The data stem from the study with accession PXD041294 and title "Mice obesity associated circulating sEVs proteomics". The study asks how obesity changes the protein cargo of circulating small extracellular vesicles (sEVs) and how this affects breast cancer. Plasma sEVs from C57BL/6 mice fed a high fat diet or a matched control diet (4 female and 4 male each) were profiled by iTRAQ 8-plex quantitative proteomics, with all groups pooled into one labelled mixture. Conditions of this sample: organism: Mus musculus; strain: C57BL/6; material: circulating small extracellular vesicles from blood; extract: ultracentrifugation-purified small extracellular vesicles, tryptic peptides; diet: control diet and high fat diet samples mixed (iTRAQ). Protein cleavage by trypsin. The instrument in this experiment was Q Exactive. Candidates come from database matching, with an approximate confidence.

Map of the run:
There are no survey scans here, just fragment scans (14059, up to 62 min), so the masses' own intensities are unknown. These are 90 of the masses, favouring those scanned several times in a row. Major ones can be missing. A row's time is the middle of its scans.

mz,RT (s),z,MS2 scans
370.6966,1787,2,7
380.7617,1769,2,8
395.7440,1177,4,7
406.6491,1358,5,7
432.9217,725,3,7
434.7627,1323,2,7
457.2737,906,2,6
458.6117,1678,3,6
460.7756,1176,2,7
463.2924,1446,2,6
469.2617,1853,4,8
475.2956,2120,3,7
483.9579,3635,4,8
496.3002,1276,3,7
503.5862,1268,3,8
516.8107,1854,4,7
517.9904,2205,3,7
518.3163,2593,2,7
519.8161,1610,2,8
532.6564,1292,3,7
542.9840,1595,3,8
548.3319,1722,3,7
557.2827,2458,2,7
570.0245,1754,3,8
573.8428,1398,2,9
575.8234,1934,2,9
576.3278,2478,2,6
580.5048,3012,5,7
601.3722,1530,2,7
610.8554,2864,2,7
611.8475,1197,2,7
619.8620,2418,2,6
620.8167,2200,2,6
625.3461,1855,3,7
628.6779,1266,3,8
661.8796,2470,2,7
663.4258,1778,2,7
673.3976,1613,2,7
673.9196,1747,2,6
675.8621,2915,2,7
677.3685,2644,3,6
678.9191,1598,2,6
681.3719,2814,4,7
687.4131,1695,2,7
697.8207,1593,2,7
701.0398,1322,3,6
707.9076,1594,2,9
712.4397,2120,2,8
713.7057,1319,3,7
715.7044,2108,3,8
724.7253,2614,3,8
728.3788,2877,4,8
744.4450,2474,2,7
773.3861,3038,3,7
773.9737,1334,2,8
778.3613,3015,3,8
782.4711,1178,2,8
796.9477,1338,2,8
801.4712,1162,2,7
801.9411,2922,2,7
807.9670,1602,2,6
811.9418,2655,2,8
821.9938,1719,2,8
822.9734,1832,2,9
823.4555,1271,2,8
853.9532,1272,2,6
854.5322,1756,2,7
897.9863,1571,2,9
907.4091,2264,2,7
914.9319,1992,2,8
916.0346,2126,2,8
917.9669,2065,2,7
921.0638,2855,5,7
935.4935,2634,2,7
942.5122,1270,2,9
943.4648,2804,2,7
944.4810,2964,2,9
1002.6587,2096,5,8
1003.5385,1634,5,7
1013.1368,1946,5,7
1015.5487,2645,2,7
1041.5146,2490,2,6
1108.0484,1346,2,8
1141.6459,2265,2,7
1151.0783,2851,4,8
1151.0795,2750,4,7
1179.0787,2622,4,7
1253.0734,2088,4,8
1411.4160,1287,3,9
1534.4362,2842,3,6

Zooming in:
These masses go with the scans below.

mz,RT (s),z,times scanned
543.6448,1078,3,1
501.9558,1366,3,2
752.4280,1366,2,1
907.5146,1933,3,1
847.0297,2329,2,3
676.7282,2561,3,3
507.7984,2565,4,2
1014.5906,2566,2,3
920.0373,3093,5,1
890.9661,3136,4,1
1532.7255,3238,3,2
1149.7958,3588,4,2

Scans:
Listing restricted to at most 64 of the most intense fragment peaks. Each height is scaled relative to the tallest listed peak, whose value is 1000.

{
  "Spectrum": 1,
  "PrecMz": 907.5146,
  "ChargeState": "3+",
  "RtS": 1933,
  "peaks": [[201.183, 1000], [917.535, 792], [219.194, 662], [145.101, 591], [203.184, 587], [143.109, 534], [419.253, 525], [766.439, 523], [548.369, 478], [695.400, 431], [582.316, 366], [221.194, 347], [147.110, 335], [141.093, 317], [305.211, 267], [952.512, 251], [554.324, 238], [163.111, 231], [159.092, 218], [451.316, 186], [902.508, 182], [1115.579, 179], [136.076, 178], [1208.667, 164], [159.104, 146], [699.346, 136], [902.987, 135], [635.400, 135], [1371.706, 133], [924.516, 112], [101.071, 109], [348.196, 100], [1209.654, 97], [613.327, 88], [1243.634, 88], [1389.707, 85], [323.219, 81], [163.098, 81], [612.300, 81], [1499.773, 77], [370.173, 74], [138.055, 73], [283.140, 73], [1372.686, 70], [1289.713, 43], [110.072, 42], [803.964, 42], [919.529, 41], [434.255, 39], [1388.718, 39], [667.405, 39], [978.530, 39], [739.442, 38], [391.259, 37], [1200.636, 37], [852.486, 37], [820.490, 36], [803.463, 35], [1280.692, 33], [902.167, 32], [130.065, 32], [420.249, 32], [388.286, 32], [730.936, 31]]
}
Labelled peaks: y_1 = 451.316, y_2 = 548.369, y_3 = 635.400, y_6 = 917.535, y_8^2 = 739.442, b_1 = 419.253, b_2 = 582.316, b_3 = 695.400, b_4 = 766.439, b_5 = 952.512, b_6 = 1115.579, b_7 = 1243.634, b_8 = 1371.706, b_9^2 = 902.508, y_5-NH3 = 803.463, y_8-NH3^2 = 730.936, a_1 = 391.259, a_2 = 554.324, a_3 = 667.405, a_5 = 924.516, internal PGQ = 283.140, internal PGQS = 370.173, internal YQQK[iTRAQ8plex] = 852.486, imm. Q = 101.071, imm. Y = 136.076, imm. W = 159.092, intact tag = 305.211
Proposed sequence: [iTRAQ8plex]-NYLAWYQQK[iTRAQ8plex]PGQSPK[iTRAQ8plex] (near certain)

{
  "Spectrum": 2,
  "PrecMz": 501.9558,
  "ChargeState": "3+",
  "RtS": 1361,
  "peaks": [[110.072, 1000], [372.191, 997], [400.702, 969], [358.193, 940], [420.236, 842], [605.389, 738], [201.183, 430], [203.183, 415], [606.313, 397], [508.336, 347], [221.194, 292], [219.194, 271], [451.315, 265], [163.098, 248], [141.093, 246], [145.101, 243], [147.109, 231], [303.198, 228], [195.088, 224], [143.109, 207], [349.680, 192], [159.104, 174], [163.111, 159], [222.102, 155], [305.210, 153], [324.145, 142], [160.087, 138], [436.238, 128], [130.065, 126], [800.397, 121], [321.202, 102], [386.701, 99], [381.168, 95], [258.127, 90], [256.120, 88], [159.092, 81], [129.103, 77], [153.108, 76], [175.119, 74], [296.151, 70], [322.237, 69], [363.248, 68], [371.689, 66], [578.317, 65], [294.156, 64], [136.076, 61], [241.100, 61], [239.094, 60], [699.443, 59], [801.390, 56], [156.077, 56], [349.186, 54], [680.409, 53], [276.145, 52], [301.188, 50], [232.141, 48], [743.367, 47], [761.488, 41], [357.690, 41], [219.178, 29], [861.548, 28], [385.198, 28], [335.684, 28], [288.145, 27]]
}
Labelled peaks: y_1 = 451.315, y_2 = 508.336, y_3 = 605.389, y_3^2 = 303.198, b_1 = 420.236, b_2 = 606.313, b_3 = 743.367, b_3^2 = 372.191, b_4 = 800.397, b_4^2 = 400.702, a_2 = 578.317, internal HG = 195.088, internal HGV = 294.156, internal WH-CO = 296.151, internal WH = 324.145, imm. H = 110.072, imm. W = 159.092, intact tag = 305.210
Proposed sequence: [iTRAQ8plex]-N[Deamidated]WHGVPGK[iTRAQ8plex] (near certain)

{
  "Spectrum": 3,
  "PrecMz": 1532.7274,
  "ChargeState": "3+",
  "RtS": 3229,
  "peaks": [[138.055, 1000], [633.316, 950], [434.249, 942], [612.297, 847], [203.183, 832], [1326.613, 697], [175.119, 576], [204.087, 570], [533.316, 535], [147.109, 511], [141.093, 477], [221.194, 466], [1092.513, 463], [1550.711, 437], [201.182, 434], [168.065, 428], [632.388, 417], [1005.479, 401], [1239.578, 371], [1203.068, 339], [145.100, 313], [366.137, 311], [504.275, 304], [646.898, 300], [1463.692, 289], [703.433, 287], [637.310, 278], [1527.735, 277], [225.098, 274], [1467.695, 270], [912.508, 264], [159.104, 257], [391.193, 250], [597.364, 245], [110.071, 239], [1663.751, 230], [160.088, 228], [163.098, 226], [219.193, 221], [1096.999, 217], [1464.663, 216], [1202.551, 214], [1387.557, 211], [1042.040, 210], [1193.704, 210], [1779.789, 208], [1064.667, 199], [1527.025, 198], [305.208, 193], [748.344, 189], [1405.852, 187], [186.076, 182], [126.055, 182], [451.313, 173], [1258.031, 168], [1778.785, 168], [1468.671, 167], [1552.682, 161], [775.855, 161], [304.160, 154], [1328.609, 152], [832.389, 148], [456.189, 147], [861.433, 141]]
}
Labelled peaks: y_1 = 175.119, y_2 = 304.160, y_3 = 391.193, y_4 = 504.275, y_5 = 633.316, y_6 = 748.344, y_7 = 861.433, y_9 = 1005.479, y_10 = 1092.513, y_11 = 1239.578, y_12 = 1326.613, y_13 = 1463.692, y_14 = 1550.711, y_14^2 = 775.855, y_15 = 1663.751, y_15^2 = 832.389, y_16 = 1778.785, y_20^2 = 1096.999, b_1 = 434.249, b_2 = 533.316, b_3 = 632.388, b_4 = 1064.667, b_5^2 = 597.364, b_6^2 = 646.898, b_7 = 1405.852, b_7^2 = 703.433, b_11^2 = 912.508, b_14^2 = 1042.040, b_17^2 = 1202.551, parent-NH3^3 = 1527.025, internal SH = 225.098, imm. H = 110.071, y_16+i = 1779.789
Proposed sequence: [+304.2054]-EVVK[+304.2054]EVITSDDGSDC[+45.9877]GDATELDISHSFSGSLDELSER (very likely)

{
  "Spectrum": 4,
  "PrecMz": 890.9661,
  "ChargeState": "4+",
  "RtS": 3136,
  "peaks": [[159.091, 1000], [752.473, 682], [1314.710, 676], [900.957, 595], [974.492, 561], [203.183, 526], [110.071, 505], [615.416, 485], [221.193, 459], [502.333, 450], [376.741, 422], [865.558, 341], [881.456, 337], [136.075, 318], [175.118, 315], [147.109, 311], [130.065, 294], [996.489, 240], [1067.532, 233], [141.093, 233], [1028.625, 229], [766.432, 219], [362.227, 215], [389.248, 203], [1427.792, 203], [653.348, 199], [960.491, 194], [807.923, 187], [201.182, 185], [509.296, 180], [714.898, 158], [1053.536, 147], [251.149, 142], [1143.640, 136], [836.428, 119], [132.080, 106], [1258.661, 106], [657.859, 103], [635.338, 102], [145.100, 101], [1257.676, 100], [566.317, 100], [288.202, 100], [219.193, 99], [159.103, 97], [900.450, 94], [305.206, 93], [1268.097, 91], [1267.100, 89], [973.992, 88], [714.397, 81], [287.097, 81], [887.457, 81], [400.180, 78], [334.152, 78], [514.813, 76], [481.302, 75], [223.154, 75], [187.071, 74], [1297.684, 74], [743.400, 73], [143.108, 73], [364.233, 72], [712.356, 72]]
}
Labelled peaks: y_1 = 175.118, y_2 = 288.202, y_3 = 389.248, y_4 = 502.333, y_5 = 615.416, y_6 = 752.473, y_6^2 = 376.741, y_7 = 865.558, y_8 = 1028.625, y_8^2 = 514.813, y_9 = 1143.640, y_10 = 1257.676, y_11 = 1314.710, y_11^2 = 657.859, y_12 = 1427.792, y_12^2 = 714.397, y_16^2 = 973.992, b_1 = 362.227, b_2 = 509.296, b_3 = 566.317, b_4 = 653.348, b_5 = 766.432, b_6 = 881.456, b_7 = 996.489, b_8^2 = 714.898, b_9^2 = 743.400, b_10^2 = 807.923, b_11^2 = 836.428, b_12^2 = 900.957, b_13^2 = 974.492, b_14^2 = 1067.532, b_18^2 = 1267.100, y_11-NH3 = 1297.684, b_4-H2O = 635.338, a_2 = 481.302, internal GE = 187.071, internal LH-CO = 223.154, internal LH = 251.149, internal GND = 287.097, internal FW = 334.152, internal LHL = 364.233, internal LGND = 400.180, imm. H = 110.071, imm. Y = 136.075, imm. W = 159.091
Proposed sequence: [iTRAQ8plex]-GFGSLN[Deamidated]DK[iTRAQ8plex]GEGEFWLGNDYLHLLTLR (near certain)

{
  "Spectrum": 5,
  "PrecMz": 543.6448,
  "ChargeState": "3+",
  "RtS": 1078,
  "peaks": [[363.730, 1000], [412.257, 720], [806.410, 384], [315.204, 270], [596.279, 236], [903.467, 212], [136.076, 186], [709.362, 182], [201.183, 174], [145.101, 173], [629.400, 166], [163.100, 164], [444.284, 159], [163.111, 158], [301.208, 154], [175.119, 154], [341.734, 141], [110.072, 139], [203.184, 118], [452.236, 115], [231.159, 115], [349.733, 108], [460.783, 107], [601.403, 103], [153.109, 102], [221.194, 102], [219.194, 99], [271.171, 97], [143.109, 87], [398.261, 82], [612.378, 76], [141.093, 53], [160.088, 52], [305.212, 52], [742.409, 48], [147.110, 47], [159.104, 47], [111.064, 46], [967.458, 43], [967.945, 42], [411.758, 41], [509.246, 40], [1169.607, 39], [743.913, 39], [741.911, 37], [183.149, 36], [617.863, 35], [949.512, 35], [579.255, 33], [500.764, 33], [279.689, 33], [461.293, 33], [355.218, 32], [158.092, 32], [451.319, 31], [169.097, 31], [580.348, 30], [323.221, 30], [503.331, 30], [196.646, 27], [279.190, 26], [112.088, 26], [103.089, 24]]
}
Labelled peaks: y_1 = 175.119, y_5 = 509.246, y_6 = 596.279, y_7 = 709.362, y_8 = 806.410, y_9 = 903.467, y_9^2 = 452.236, y_10^2 = 500.764, b_1^2 = 231.159, b_2^2 = 279.689, b_3 = 629.400, b_3^2 = 315.204, b_4^2 = 363.730, b_5^2 = 412.257, b_6^2 = 460.783, b_10^2 = 617.863, y_1-NH3 = 158.092, y_6-NH3 = 579.255, b_2-NH3^2 = 271.171, b_3-NH3 = 612.378, b_4-NH3^2 = 355.218, b_9-H2O^2 = 580.348, a_3 = 601.403, internal PA = 169.097, imm. R-NH3 = 112.088, imm. Y = 136.076, intact tag = 305.212
Proposed sequence: [iTRAQ8plex]-RPAPPPISGGGYR (near certain)

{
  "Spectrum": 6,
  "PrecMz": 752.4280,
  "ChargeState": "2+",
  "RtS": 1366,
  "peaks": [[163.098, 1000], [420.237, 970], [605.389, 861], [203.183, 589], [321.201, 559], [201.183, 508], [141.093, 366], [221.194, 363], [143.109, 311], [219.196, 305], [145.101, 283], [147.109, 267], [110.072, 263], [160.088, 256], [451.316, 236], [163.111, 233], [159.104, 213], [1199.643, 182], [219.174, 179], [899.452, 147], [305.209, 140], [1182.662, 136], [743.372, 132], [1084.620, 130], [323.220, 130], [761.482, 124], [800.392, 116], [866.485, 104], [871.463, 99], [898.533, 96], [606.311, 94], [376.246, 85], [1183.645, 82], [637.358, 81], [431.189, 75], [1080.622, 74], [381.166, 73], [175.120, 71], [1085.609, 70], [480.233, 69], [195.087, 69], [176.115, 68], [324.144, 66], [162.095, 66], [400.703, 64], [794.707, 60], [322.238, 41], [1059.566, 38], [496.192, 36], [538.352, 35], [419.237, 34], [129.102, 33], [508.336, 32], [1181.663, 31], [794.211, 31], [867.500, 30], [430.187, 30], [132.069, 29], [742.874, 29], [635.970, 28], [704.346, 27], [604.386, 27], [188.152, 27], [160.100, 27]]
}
Same neutral mass as scan 2, in a different charge state and at about the same time. The peaks in common include that scan's b_1, b_2, b_3, b_4, b_4^2, y_1, y_2 and y_3.
Labelled peaks: y_1 = 451.316, y_2 = 508.336, y_3 = 605.389, y_5 = 761.482, y_6 = 898.533, y_7 = 1084.620, b_1 = 420.237, b_2 = 606.311, b_3 = 743.372, b_4 = 800.392, b_4^2 = 400.703, b_5 = 899.452, a_5 = 871.463, internal WHG = 381.166, internal WHGV = 480.233, imm. H = 110.072, intact tag = 305.209
Proposed sequence: [iTRAQ8plex]-N[Deamidated]WHGVPGK[iTRAQ8plex] (near certain)

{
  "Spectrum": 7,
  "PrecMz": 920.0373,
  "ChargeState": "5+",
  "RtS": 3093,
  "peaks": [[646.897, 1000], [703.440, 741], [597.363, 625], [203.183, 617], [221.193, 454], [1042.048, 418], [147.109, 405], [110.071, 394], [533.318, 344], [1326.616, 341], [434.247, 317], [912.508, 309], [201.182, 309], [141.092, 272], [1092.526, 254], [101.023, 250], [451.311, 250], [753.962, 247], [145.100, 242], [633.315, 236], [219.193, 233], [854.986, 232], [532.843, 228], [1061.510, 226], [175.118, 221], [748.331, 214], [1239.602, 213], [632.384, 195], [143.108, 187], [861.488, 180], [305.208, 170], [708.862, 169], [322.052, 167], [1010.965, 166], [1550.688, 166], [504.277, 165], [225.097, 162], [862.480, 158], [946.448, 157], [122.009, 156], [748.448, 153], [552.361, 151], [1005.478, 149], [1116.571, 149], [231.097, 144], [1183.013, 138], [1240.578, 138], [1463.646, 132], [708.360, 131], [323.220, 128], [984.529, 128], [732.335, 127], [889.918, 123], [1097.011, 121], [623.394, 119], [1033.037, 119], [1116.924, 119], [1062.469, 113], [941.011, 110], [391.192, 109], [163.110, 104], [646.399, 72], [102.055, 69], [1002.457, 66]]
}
Same neutral mass as scan 3, at another charge, but 2 min earlier. Recurring here: scan 3's y_5, y_6, y_9, y_10, y_11, y_12, y_14 and y_20^2.
Labelled peaks: y_1 = 175.118, y_3 = 391.192, y_4 = 504.277, y_5 = 633.315, y_6 = 748.331, y_9 = 1005.478, y_10 = 1092.526, y_11 = 1239.602, y_12 = 1326.616, y_13 = 1463.646, y_13^2 = 732.335, y_14 = 1550.688, y_16^2 = 889.918, y_17^2 = 946.448, y_18^2 = 1010.965, y_19^2 = 1061.510, y_20^2 = 1097.011, y_22^2 = 1183.013, b_1 = 434.247, b_2 = 533.318, b_3 = 632.384, b_4^2 = 532.843, b_5^2 = 597.363, b_6^2 = 646.897, b_7^2 = 703.440, b_8^2 = 753.962, b_10^2 = 854.986, b_11^2 = 912.508, b_12^2 = 941.011, b_13^2 = 984.529, b_14^2 = 1042.048, b_15^2 = 1116.571, y_18-NH3^2 = 1002.457, b_14-H2O^2 = 1033.037, internal SH = 225.097, internal TE = 231.097, internal DC[+45.9877]G = 322.052, imm. E = 102.055, imm. H = 110.071, intact tag = 305.208
Proposed sequence: [+304.2054]-EVVK[+304.2054]EVITSDDGSDC[+45.9877]GDATELDISHSFSGSLDELSER (very likely)

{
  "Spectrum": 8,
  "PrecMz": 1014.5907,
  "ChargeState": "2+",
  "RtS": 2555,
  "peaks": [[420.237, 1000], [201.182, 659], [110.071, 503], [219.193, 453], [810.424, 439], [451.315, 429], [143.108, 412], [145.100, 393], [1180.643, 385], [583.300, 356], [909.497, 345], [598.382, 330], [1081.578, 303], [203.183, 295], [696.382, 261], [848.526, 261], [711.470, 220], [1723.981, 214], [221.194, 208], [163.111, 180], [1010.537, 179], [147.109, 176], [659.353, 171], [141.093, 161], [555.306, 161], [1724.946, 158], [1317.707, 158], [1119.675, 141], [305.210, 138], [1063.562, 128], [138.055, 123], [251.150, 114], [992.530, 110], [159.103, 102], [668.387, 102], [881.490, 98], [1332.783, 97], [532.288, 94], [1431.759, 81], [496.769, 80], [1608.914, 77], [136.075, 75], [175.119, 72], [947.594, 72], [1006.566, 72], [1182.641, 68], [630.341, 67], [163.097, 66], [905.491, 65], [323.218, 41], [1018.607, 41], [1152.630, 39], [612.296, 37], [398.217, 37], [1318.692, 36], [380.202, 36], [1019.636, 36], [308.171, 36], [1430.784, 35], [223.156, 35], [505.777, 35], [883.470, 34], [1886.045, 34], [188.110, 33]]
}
Labelled peaks: y_1 = 451.315, y_2 = 598.382, y_3 = 711.470, y_4 = 848.526, y_5 = 947.594, y_7 = 1119.675, y_9 = 1332.783, y_11 = 1608.914, b_1 = 420.237, b_2 = 583.300, b_3 = 696.382, b_4 = 810.424, b_5 = 909.497, b_6 = 1010.537, b_7 = 1081.578, b_8 = 1180.643, b_9 = 1317.707, b_9^2 = 659.353, b_10 = 1430.784, b_6-H2O = 992.530, b_7-H2O = 1063.562, a_2 = 555.306, a_3 = 668.387, internal HL-CO = 223.156, internal HL = 251.150, internal AVH = 308.171, internal HLF = 398.217, imm. H = 110.071, imm. Y = 136.075, intact tag = 305.210
Proposed sequence: [iTRAQ8plex]-DYLNVTAVHLFK[iTRAQ8plex] (near certain)

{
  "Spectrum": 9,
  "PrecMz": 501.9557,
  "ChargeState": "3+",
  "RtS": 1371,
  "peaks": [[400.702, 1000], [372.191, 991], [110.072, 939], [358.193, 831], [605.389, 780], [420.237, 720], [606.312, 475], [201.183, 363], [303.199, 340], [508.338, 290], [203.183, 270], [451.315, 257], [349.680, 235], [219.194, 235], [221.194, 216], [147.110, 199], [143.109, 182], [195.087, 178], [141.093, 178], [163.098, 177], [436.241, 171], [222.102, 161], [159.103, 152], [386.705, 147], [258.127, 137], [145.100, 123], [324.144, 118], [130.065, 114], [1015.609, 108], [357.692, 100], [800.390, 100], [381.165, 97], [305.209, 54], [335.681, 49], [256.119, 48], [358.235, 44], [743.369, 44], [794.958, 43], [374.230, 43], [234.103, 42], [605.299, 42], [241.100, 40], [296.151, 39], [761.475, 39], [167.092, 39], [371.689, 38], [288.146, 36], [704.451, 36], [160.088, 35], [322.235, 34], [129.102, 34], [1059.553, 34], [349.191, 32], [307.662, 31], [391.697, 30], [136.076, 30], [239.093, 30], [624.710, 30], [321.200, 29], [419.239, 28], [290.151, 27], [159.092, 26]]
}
Same precursor as scan 2 and at about the same time. The peaks in common include that scan's b_3, b_3^2, b_4, b_4^2, y_1, y_2, y_3 and y_3^2.
Labelled peaks: y_1 = 451.315, y_2 = 508.338, y_3 = 605.389, y_3^2 = 303.199, y_4 = 704.451, y_5 = 761.475, b_1 = 420.237, b_2 = 606.312, b_3 = 743.369, b_3^2 = 372.191, b_4 = 800.390, b_4^2 = 400.702, b_4-H2O^2 = 391.697, internal HG-CO = 167.092, internal HG = 195.087, internal WH-CO = 296.151, internal WH = 324.144, internal WHG = 381.165, imm. H = 110.072, imm. W = 159.092, intact tag = 305.209
Proposed sequence: [iTRAQ8plex]-N[Deamidated]WHGVPGK[iTRAQ8plex] (near certain)

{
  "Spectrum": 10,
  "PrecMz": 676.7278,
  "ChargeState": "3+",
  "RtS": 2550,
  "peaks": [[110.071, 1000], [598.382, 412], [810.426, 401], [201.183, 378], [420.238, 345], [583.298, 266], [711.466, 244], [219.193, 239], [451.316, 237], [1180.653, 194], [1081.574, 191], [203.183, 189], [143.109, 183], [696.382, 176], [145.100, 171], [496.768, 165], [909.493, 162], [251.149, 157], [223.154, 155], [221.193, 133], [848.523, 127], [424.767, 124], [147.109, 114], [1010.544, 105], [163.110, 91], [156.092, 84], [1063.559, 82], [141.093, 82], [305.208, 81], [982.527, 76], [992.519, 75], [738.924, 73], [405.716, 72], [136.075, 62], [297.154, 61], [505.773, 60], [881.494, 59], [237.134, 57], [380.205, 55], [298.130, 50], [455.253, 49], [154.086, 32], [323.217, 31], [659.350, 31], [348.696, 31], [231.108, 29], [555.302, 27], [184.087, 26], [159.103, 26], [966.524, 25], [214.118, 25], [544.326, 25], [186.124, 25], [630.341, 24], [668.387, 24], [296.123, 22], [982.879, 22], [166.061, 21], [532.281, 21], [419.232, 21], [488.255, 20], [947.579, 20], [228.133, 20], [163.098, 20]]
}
Same neutral mass as scan 8, in a different charge state and at about the same time. The peaks in common include scan 8's b_6, b_7, b_8, b_9^2, y_1, y_2, y_3 and y_4.
Labelled peaks: y_1 = 451.316, y_2 = 598.382, y_3 = 711.466, y_4 = 848.523, y_4^2 = 424.767, b_1 = 420.238, b_2 = 583.298, b_3 = 696.382, b_4 = 810.426, b_5 = 909.493, b_6 = 1010.544, b_7 = 1081.574, b_8 = 1180.653, b_9^2 = 659.350, b_6-H2O = 992.519, b_7-H2O = 1063.559, a_2 = 555.302, a_3 = 668.387, a_5 = 881.494, internal NV-CO = 186.124, internal NV = 214.118, internal HL-CO = 223.154, internal LN = 228.133, internal VH = 237.134, internal HL = 251.149, imm. H = 110.071, imm. Y = 136.075, intact tag = 305.208
Proposed sequence: [iTRAQ8plex]-DYLNVTAVHLFK[iTRAQ8plex] (near certain)

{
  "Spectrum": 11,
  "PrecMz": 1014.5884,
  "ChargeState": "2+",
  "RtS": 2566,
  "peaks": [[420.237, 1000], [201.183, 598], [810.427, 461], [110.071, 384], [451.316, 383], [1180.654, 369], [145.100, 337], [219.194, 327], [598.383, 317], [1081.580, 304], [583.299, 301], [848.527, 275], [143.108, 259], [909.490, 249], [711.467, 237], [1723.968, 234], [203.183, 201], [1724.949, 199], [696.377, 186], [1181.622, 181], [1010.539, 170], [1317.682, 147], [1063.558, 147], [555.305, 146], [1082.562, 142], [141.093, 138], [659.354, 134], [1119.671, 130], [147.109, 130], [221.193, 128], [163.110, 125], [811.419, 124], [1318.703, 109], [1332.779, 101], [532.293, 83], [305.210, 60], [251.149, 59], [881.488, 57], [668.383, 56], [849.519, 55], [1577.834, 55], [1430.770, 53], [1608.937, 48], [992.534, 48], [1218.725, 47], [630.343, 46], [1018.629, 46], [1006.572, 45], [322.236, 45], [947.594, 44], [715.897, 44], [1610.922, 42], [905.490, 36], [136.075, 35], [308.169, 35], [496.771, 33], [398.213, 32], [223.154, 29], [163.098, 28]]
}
Same neutral mass as scan 10, in a different charge state and at about the same time. Recurring here: that scan's b_6, b_7, b_8, b_9^2, y_1, y_2, y_3 and y_4.
Labelled peaks: y_1 = 451.316, y_2 = 598.383, y_3 = 711.467, y_4 = 848.527, y_5 = 947.594, y_6 = 1018.629, y_7 = 1119.671, y_8 = 1218.725, y_9 = 1332.779, y_11 = 1608.937, b_1 = 420.237, b_2 = 583.299, b_3 = 696.377, b_4 = 810.427, b_5 = 909.490, b_6 = 1010.539, b_7 = 1081.580, b_8 = 1180.654, b_9 = 1317.682, b_9^2 = 659.354, b_10 = 1430.770, b_10^2 = 715.897, b_11 = 1577.834, b_6-H2O = 992.534, b_7-H2O = 1063.558, a_2 = 555.305, a_3 = 668.383, internal HL-CO = 223.154, internal HL = 251.149, internal AVH = 308.169, internal HLF = 398.213, imm. H = 110.071, imm. Y = 136.075, intact tag = 305.210
Proposed sequence: [iTRAQ8plex]-DYLNVTAVHLFK[iTRAQ8plex] (near certain)

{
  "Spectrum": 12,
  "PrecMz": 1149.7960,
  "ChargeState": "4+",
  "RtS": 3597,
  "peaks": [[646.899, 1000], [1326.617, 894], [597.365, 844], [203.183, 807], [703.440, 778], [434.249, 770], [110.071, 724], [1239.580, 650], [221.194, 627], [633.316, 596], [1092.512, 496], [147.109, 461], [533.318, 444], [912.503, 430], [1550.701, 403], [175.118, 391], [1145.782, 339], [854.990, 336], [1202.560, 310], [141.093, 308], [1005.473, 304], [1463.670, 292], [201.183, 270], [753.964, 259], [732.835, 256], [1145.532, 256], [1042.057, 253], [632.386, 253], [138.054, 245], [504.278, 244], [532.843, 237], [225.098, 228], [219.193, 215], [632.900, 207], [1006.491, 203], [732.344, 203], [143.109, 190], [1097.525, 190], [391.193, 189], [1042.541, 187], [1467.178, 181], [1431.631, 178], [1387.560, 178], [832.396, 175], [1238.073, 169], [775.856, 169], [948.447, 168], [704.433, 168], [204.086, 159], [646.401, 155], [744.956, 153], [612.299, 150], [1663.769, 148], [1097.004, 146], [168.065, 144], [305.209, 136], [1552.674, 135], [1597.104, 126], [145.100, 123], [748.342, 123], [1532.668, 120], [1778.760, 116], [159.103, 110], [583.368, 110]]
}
The same neutral mass as scan 7, at another charge, but 8 min later. The peaks in common include scan 7's y_9, y_10, y_11, y_12, y_13, y_13^2, y_14 and y_20^2.
Labelled peaks: y_1 = 175.118, y_3 = 391.193, y_4 = 504.278, y_5 = 633.316, y_6 = 748.342, y_8 = 948.447, y_9 = 1005.473, y_10 = 1092.512, y_11 = 1239.580, y_12 = 1326.617, y_13 = 1463.670, y_13^2 = 732.344, y_14 = 1550.701, y_14^2 = 775.856, y_15 = 1663.769, y_15^2 = 832.396, y_20^2 = 1097.004, b_1 = 434.249, b_2 = 533.318, b_3 = 632.386, b_4^2 = 532.843, b_5^2 = 597.365, b_6^2 = 646.899, b_7^2 = 703.440, b_8^2 = 753.964, b_10^2 = 854.990, b_11^2 = 912.503, b_14^2 = 1042.057, b_17^2 = 1202.560, b_18^2 = 1238.073, b_22^2 = 1467.178, y_14-H2O = 1532.668, b_8-H2O^2 = 744.956, parent-NH3^4 = 1145.532, internal SH = 225.098, imm. H = 110.071, intact tag = 305.209, parent-NH3^4+i = 1145.782
Proposed sequence: [+304.2054]-EVVK[+304.2054]EVITSDDGSDC[+45.9877]GDATELDISHSFSGSLDELSER (very likely)

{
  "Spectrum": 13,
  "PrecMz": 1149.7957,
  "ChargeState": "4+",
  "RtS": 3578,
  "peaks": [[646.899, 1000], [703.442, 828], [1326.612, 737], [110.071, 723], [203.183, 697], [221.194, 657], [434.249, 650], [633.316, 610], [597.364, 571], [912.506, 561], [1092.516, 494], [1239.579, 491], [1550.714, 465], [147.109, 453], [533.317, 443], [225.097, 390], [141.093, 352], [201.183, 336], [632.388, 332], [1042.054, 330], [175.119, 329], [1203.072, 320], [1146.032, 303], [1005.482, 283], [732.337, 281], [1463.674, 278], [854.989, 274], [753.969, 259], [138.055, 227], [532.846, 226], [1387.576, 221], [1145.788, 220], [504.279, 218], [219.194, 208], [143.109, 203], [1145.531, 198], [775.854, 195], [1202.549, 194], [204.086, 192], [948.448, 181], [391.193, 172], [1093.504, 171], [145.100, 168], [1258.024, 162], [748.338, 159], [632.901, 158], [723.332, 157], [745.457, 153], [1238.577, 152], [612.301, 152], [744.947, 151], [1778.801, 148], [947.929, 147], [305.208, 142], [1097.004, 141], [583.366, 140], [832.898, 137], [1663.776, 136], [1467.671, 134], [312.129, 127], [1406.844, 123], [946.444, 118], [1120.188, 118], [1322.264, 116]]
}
Same precursor as scan 12 and at about the same time. The peaks in common include scan 12's y_11, y_12, y_13, y_13^2, y_14, y_14^2, y_15 and y_20^2.
Labelled peaks: y_1 = 175.119, y_3 = 391.193, y_4 = 504.279, y_5 = 633.316, y_6 = 748.338, y_8 = 948.448, y_9 = 1005.482, y_10 = 1092.516, y_11 = 1239.579, y_12 = 1326.612, y_13 = 1463.674, y_13^2 = 732.337, y_14 = 1550.714, y_14^2 = 775.854, y_15 = 1663.776, y_16 = 1778.801, y_17^2 = 946.444, y_20^2 = 1097.004, y_34^3 = 1322.264, b_1 = 434.249, b_2 = 533.317, b_3 = 632.388, b_4^2 = 532.846, b_5^2 = 597.364, b_6^2 = 646.899, b_7^2 = 703.442, b_8^2 = 753.969, b_10^2 = 854.989, b_11^2 = 912.506, b_14^2 = 1042.054, b_17^2 = 1202.549, y_13-H2O^2 = 723.332, y_21-NH3^2 = 1146.032, b_8-H2O^2 = 744.947, b_8-NH3^2 = 745.457, parent-NH3^4 = 1145.531, internal SH = 225.097, internal SHS = 312.129, imm. H = 110.071, intact tag = 305.208, parent-NH3^4+i = 1145.788
Proposed sequence: [+304.2054]-EVVK[+304.2054]EVITSDDGSDC[+45.9877]GDATELDISHSFSGSLDELSER (very likely)

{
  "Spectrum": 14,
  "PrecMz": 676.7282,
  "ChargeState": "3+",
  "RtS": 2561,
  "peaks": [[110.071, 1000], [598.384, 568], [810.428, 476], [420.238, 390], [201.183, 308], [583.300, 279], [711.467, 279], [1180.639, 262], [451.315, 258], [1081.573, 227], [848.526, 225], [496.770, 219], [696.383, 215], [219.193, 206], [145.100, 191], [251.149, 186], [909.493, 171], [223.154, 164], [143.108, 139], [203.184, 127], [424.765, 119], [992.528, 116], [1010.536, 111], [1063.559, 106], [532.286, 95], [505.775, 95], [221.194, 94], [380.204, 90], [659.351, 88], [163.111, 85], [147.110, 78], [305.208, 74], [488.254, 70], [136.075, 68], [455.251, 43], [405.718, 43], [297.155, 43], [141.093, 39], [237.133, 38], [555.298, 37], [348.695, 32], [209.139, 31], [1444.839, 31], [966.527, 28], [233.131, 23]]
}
Same neutral mass as scan 11, at another charge and at about the same time. Shared peaks include that scan's b_6, b_7, b_8, b_9^2, y_1, y_2, y_3 and y_4.
Labelled peaks: y_1 = 451.315, y_2 = 598.384, y_3 = 711.467, y_4 = 848.526, y_4^2 = 424.765, b_1 = 420.238, b_2 = 583.300, b_3 = 696.383, b_4 = 810.428, b_5 = 909.493, b_6 = 1010.536, b_7 = 1081.573, b_8 = 1180.639, b_9^2 = 659.351, b_6-H2O = 992.528, b_7-H2O = 1063.559, internal VH-CO = 209.139, internal HL-CO = 223.154, internal VH = 237.133, internal HL = 251.149, imm. H = 110.071, imm. Y = 136.075, intact tag = 305.208
Proposed sequence: [iTRAQ8plex]-DYLNVTAVHLFK[iTRAQ8plex] (near certain)

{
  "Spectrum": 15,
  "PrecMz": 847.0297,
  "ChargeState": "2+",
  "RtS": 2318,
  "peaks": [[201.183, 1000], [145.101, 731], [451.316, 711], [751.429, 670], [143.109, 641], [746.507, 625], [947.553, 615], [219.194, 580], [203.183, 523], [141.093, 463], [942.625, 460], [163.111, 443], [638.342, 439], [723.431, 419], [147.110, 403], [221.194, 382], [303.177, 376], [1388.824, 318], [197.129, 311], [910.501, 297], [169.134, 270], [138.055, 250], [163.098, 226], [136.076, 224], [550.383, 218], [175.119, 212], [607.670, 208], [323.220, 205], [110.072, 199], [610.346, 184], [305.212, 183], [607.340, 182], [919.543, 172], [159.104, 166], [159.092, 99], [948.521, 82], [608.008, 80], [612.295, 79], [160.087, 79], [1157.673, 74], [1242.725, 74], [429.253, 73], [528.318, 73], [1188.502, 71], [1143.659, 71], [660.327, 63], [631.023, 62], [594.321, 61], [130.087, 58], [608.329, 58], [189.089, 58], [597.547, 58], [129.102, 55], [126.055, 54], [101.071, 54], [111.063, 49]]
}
Labelled peaks: no ion series assigned
Proposed sequence: unidentified

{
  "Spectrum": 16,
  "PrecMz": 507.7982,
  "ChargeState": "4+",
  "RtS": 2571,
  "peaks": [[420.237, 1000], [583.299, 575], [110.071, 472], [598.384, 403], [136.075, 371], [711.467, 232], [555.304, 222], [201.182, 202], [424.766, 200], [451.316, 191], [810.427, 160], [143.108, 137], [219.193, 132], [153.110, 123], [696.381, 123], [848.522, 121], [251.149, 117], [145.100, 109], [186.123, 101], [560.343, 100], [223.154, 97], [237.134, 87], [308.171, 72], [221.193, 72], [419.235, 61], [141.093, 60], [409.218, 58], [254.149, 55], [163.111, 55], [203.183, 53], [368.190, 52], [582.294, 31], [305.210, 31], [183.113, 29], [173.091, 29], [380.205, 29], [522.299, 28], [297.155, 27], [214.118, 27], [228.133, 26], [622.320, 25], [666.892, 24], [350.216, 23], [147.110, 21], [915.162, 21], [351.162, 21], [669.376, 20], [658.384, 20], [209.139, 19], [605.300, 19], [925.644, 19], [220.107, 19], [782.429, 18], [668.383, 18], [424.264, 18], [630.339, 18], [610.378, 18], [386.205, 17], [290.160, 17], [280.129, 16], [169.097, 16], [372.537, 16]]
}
Same neutral mass as scan 14, at another charge and at about the same time. The peaks in common include that scan's b_2, b_3, b_4, y_1, y_2, y_3, y_4 and y_4^2.
Labelled peaks: y_1 = 451.316, y_2 = 598.384, y_3 = 711.467, y_4 = 848.522, y_4^2 = 424.766, y_7^2 = 560.343, y_9^2 = 666.892, b_1 = 420.237, b_2 = 583.299, b_3 = 696.381, b_4 = 810.427, y_9-NH3^2 = 658.384, a_2 = 555.304, a_3 = 668.383, a_4 = 782.429, internal TA = 173.091, internal NV-CO = 186.123, internal VH-CO = 209.139, internal NV = 214.118, internal HL-CO = 223.154, internal LN = 228.133, internal VH = 237.134, internal HL = 251.149, internal AVH = 308.171, internal VHL = 350.216, internal TAVH = 409.218, imm. H = 110.071, imm. Y = 136.075, intact tag = 305.210
Proposed sequence: [iTRAQ8plex]-DYLNVTAVHLFK[iTRAQ8plex] (near certain)

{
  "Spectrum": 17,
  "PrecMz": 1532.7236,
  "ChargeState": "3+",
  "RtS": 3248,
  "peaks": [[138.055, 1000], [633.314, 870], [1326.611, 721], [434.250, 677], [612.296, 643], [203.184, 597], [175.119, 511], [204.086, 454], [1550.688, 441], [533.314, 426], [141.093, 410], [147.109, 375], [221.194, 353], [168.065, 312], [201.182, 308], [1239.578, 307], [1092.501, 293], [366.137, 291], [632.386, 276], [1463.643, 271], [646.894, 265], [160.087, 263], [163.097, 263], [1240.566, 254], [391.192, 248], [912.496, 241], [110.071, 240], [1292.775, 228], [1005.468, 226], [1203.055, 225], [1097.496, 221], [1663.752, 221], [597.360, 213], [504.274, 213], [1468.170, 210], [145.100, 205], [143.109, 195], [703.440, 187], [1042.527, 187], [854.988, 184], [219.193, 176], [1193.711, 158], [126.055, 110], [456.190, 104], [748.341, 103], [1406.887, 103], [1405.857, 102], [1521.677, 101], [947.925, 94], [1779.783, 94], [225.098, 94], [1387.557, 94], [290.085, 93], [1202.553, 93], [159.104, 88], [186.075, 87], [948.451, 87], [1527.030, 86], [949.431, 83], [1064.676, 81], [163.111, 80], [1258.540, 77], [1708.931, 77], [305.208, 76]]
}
Same neutral mass as scan 7, in a different charge state, but 3 min later. The peaks in common include that scan's y_4, y_5, y_6, y_9, y_11, y_12, y_13 and y_14.
Labelled peaks: y_1 = 175.119, y_3 = 391.192, y_4 = 504.274, y_5 = 633.314, y_6 = 748.341, y_8 = 948.451, y_9 = 1005.468, y_10 = 1092.501, y_11 = 1239.578, y_12 = 1326.611, y_13 = 1463.643, y_14 = 1550.688, y_15 = 1663.752, b_1 = 434.250, b_2 = 533.314, b_3 = 632.386, b_4 = 1064.676, b_5 = 1193.711, b_5^2 = 597.360, b_6 = 1292.775, b_6^2 = 646.894, b_7 = 1405.857, b_7^2 = 703.440, b_10^2 = 854.988, b_11^2 = 912.496, b_17^2 = 1202.553, parent-NH3^3 = 1527.030, internal SH = 225.098, imm. H = 110.071, intact tag = 305.208, b_17^2+i = 1203.055
Proposed sequence: [+304.2054]-EVVK[+304.2054]EVITSDDGSDC[+45.9877]GDATELDISHSFSGSLDELSER (very likely)

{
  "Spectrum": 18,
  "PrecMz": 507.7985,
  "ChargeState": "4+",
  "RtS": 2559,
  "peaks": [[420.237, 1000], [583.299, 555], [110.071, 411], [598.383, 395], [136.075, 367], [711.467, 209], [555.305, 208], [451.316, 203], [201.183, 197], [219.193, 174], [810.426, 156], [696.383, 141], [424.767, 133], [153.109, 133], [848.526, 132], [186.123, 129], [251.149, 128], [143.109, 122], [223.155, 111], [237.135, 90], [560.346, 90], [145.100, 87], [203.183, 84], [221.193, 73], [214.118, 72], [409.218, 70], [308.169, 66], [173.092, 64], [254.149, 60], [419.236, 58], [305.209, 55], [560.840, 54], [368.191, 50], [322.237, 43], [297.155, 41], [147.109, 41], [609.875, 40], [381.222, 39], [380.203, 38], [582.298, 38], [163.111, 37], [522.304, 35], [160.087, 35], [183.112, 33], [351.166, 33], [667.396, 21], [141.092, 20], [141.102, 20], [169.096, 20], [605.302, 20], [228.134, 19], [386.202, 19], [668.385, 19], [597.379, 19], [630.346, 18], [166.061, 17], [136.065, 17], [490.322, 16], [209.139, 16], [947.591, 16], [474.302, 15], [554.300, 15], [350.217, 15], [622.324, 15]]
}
The same precursor as scan 16 and at about the same time. Shared peaks include scan 16's b_3, b_4, y_1, y_2, y_3, y_4, y_4^2 and y_7^2.
Labelled peaks: y_1 = 451.316, y_2 = 598.383, y_3 = 711.467, y_4 = 848.526, y_4^2 = 424.767, y_5 = 947.591, y_5^2 = 474.302, y_7^2 = 560.346, y_8^2 = 609.875, b_1 = 420.237, b_2 = 583.299, b_3 = 696.383, b_4 = 810.426, a_2 = 555.305, a_3 = 668.385, internal TA = 173.092, internal NV-CO = 186.123, internal VH-CO = 209.139, internal NV = 214.118, internal HL-CO = 223.155, internal LN = 228.134, internal VH = 237.135, internal HL = 251.149, internal AVH = 308.169, internal VHL = 350.217, internal NVTA = 386.202, internal TAVH = 409.218, imm. H = 110.071, imm. Y = 136.075, intact tag = 305.209
Proposed sequence: [iTRAQ8plex]-DYLNVTAVHLFK[iTRAQ8plex] (near certain)

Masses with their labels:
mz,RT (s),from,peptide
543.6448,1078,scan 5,[iTRAQ8plex]-RPAPPPISGGGYR
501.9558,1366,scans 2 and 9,[iTRAQ8plex]-N[Deamidated]WHGVPGK[iTRAQ8plex]
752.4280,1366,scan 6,[iTRAQ8plex]-N[Deamidated]WHGVPGK[iTRAQ8plex]
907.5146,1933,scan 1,[iTRAQ8plex]-NYLAWYQQK[iTRAQ8plex]PGQSPK[iTRAQ8plex]
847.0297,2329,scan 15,unknown
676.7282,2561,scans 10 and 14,[iTRAQ8plex]-DYLNVTAVHLFK[iTRAQ8plex]
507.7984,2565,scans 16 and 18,[iTRAQ8plex]-DYLNVTAVHLFK[iTRAQ8plex]
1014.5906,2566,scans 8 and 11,[iTRAQ8plex]-DYLNVTAVHLFK[iTRAQ8plex]
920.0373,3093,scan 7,[+304.2054]-EVVK[+304.2054]EVITSDDGSDC[+45.9877]GDATELDISHSFSGSLDELSER
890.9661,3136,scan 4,[iTRAQ8plex]-GFGSLN[Deamidated]DK[iTRAQ8plex]GEGEFWLGNDYLHLLTLR
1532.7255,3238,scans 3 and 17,[+304.2054]-EVVK[+304.2054]EVITSDDGSDC[+45.9877]GDATELDISHSFSGSLDELSER
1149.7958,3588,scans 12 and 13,[+304.2054]-EVVK[+304.2054]EVITSDDGSDC[+45.9877]GDATELDISHSFSGSLDELSER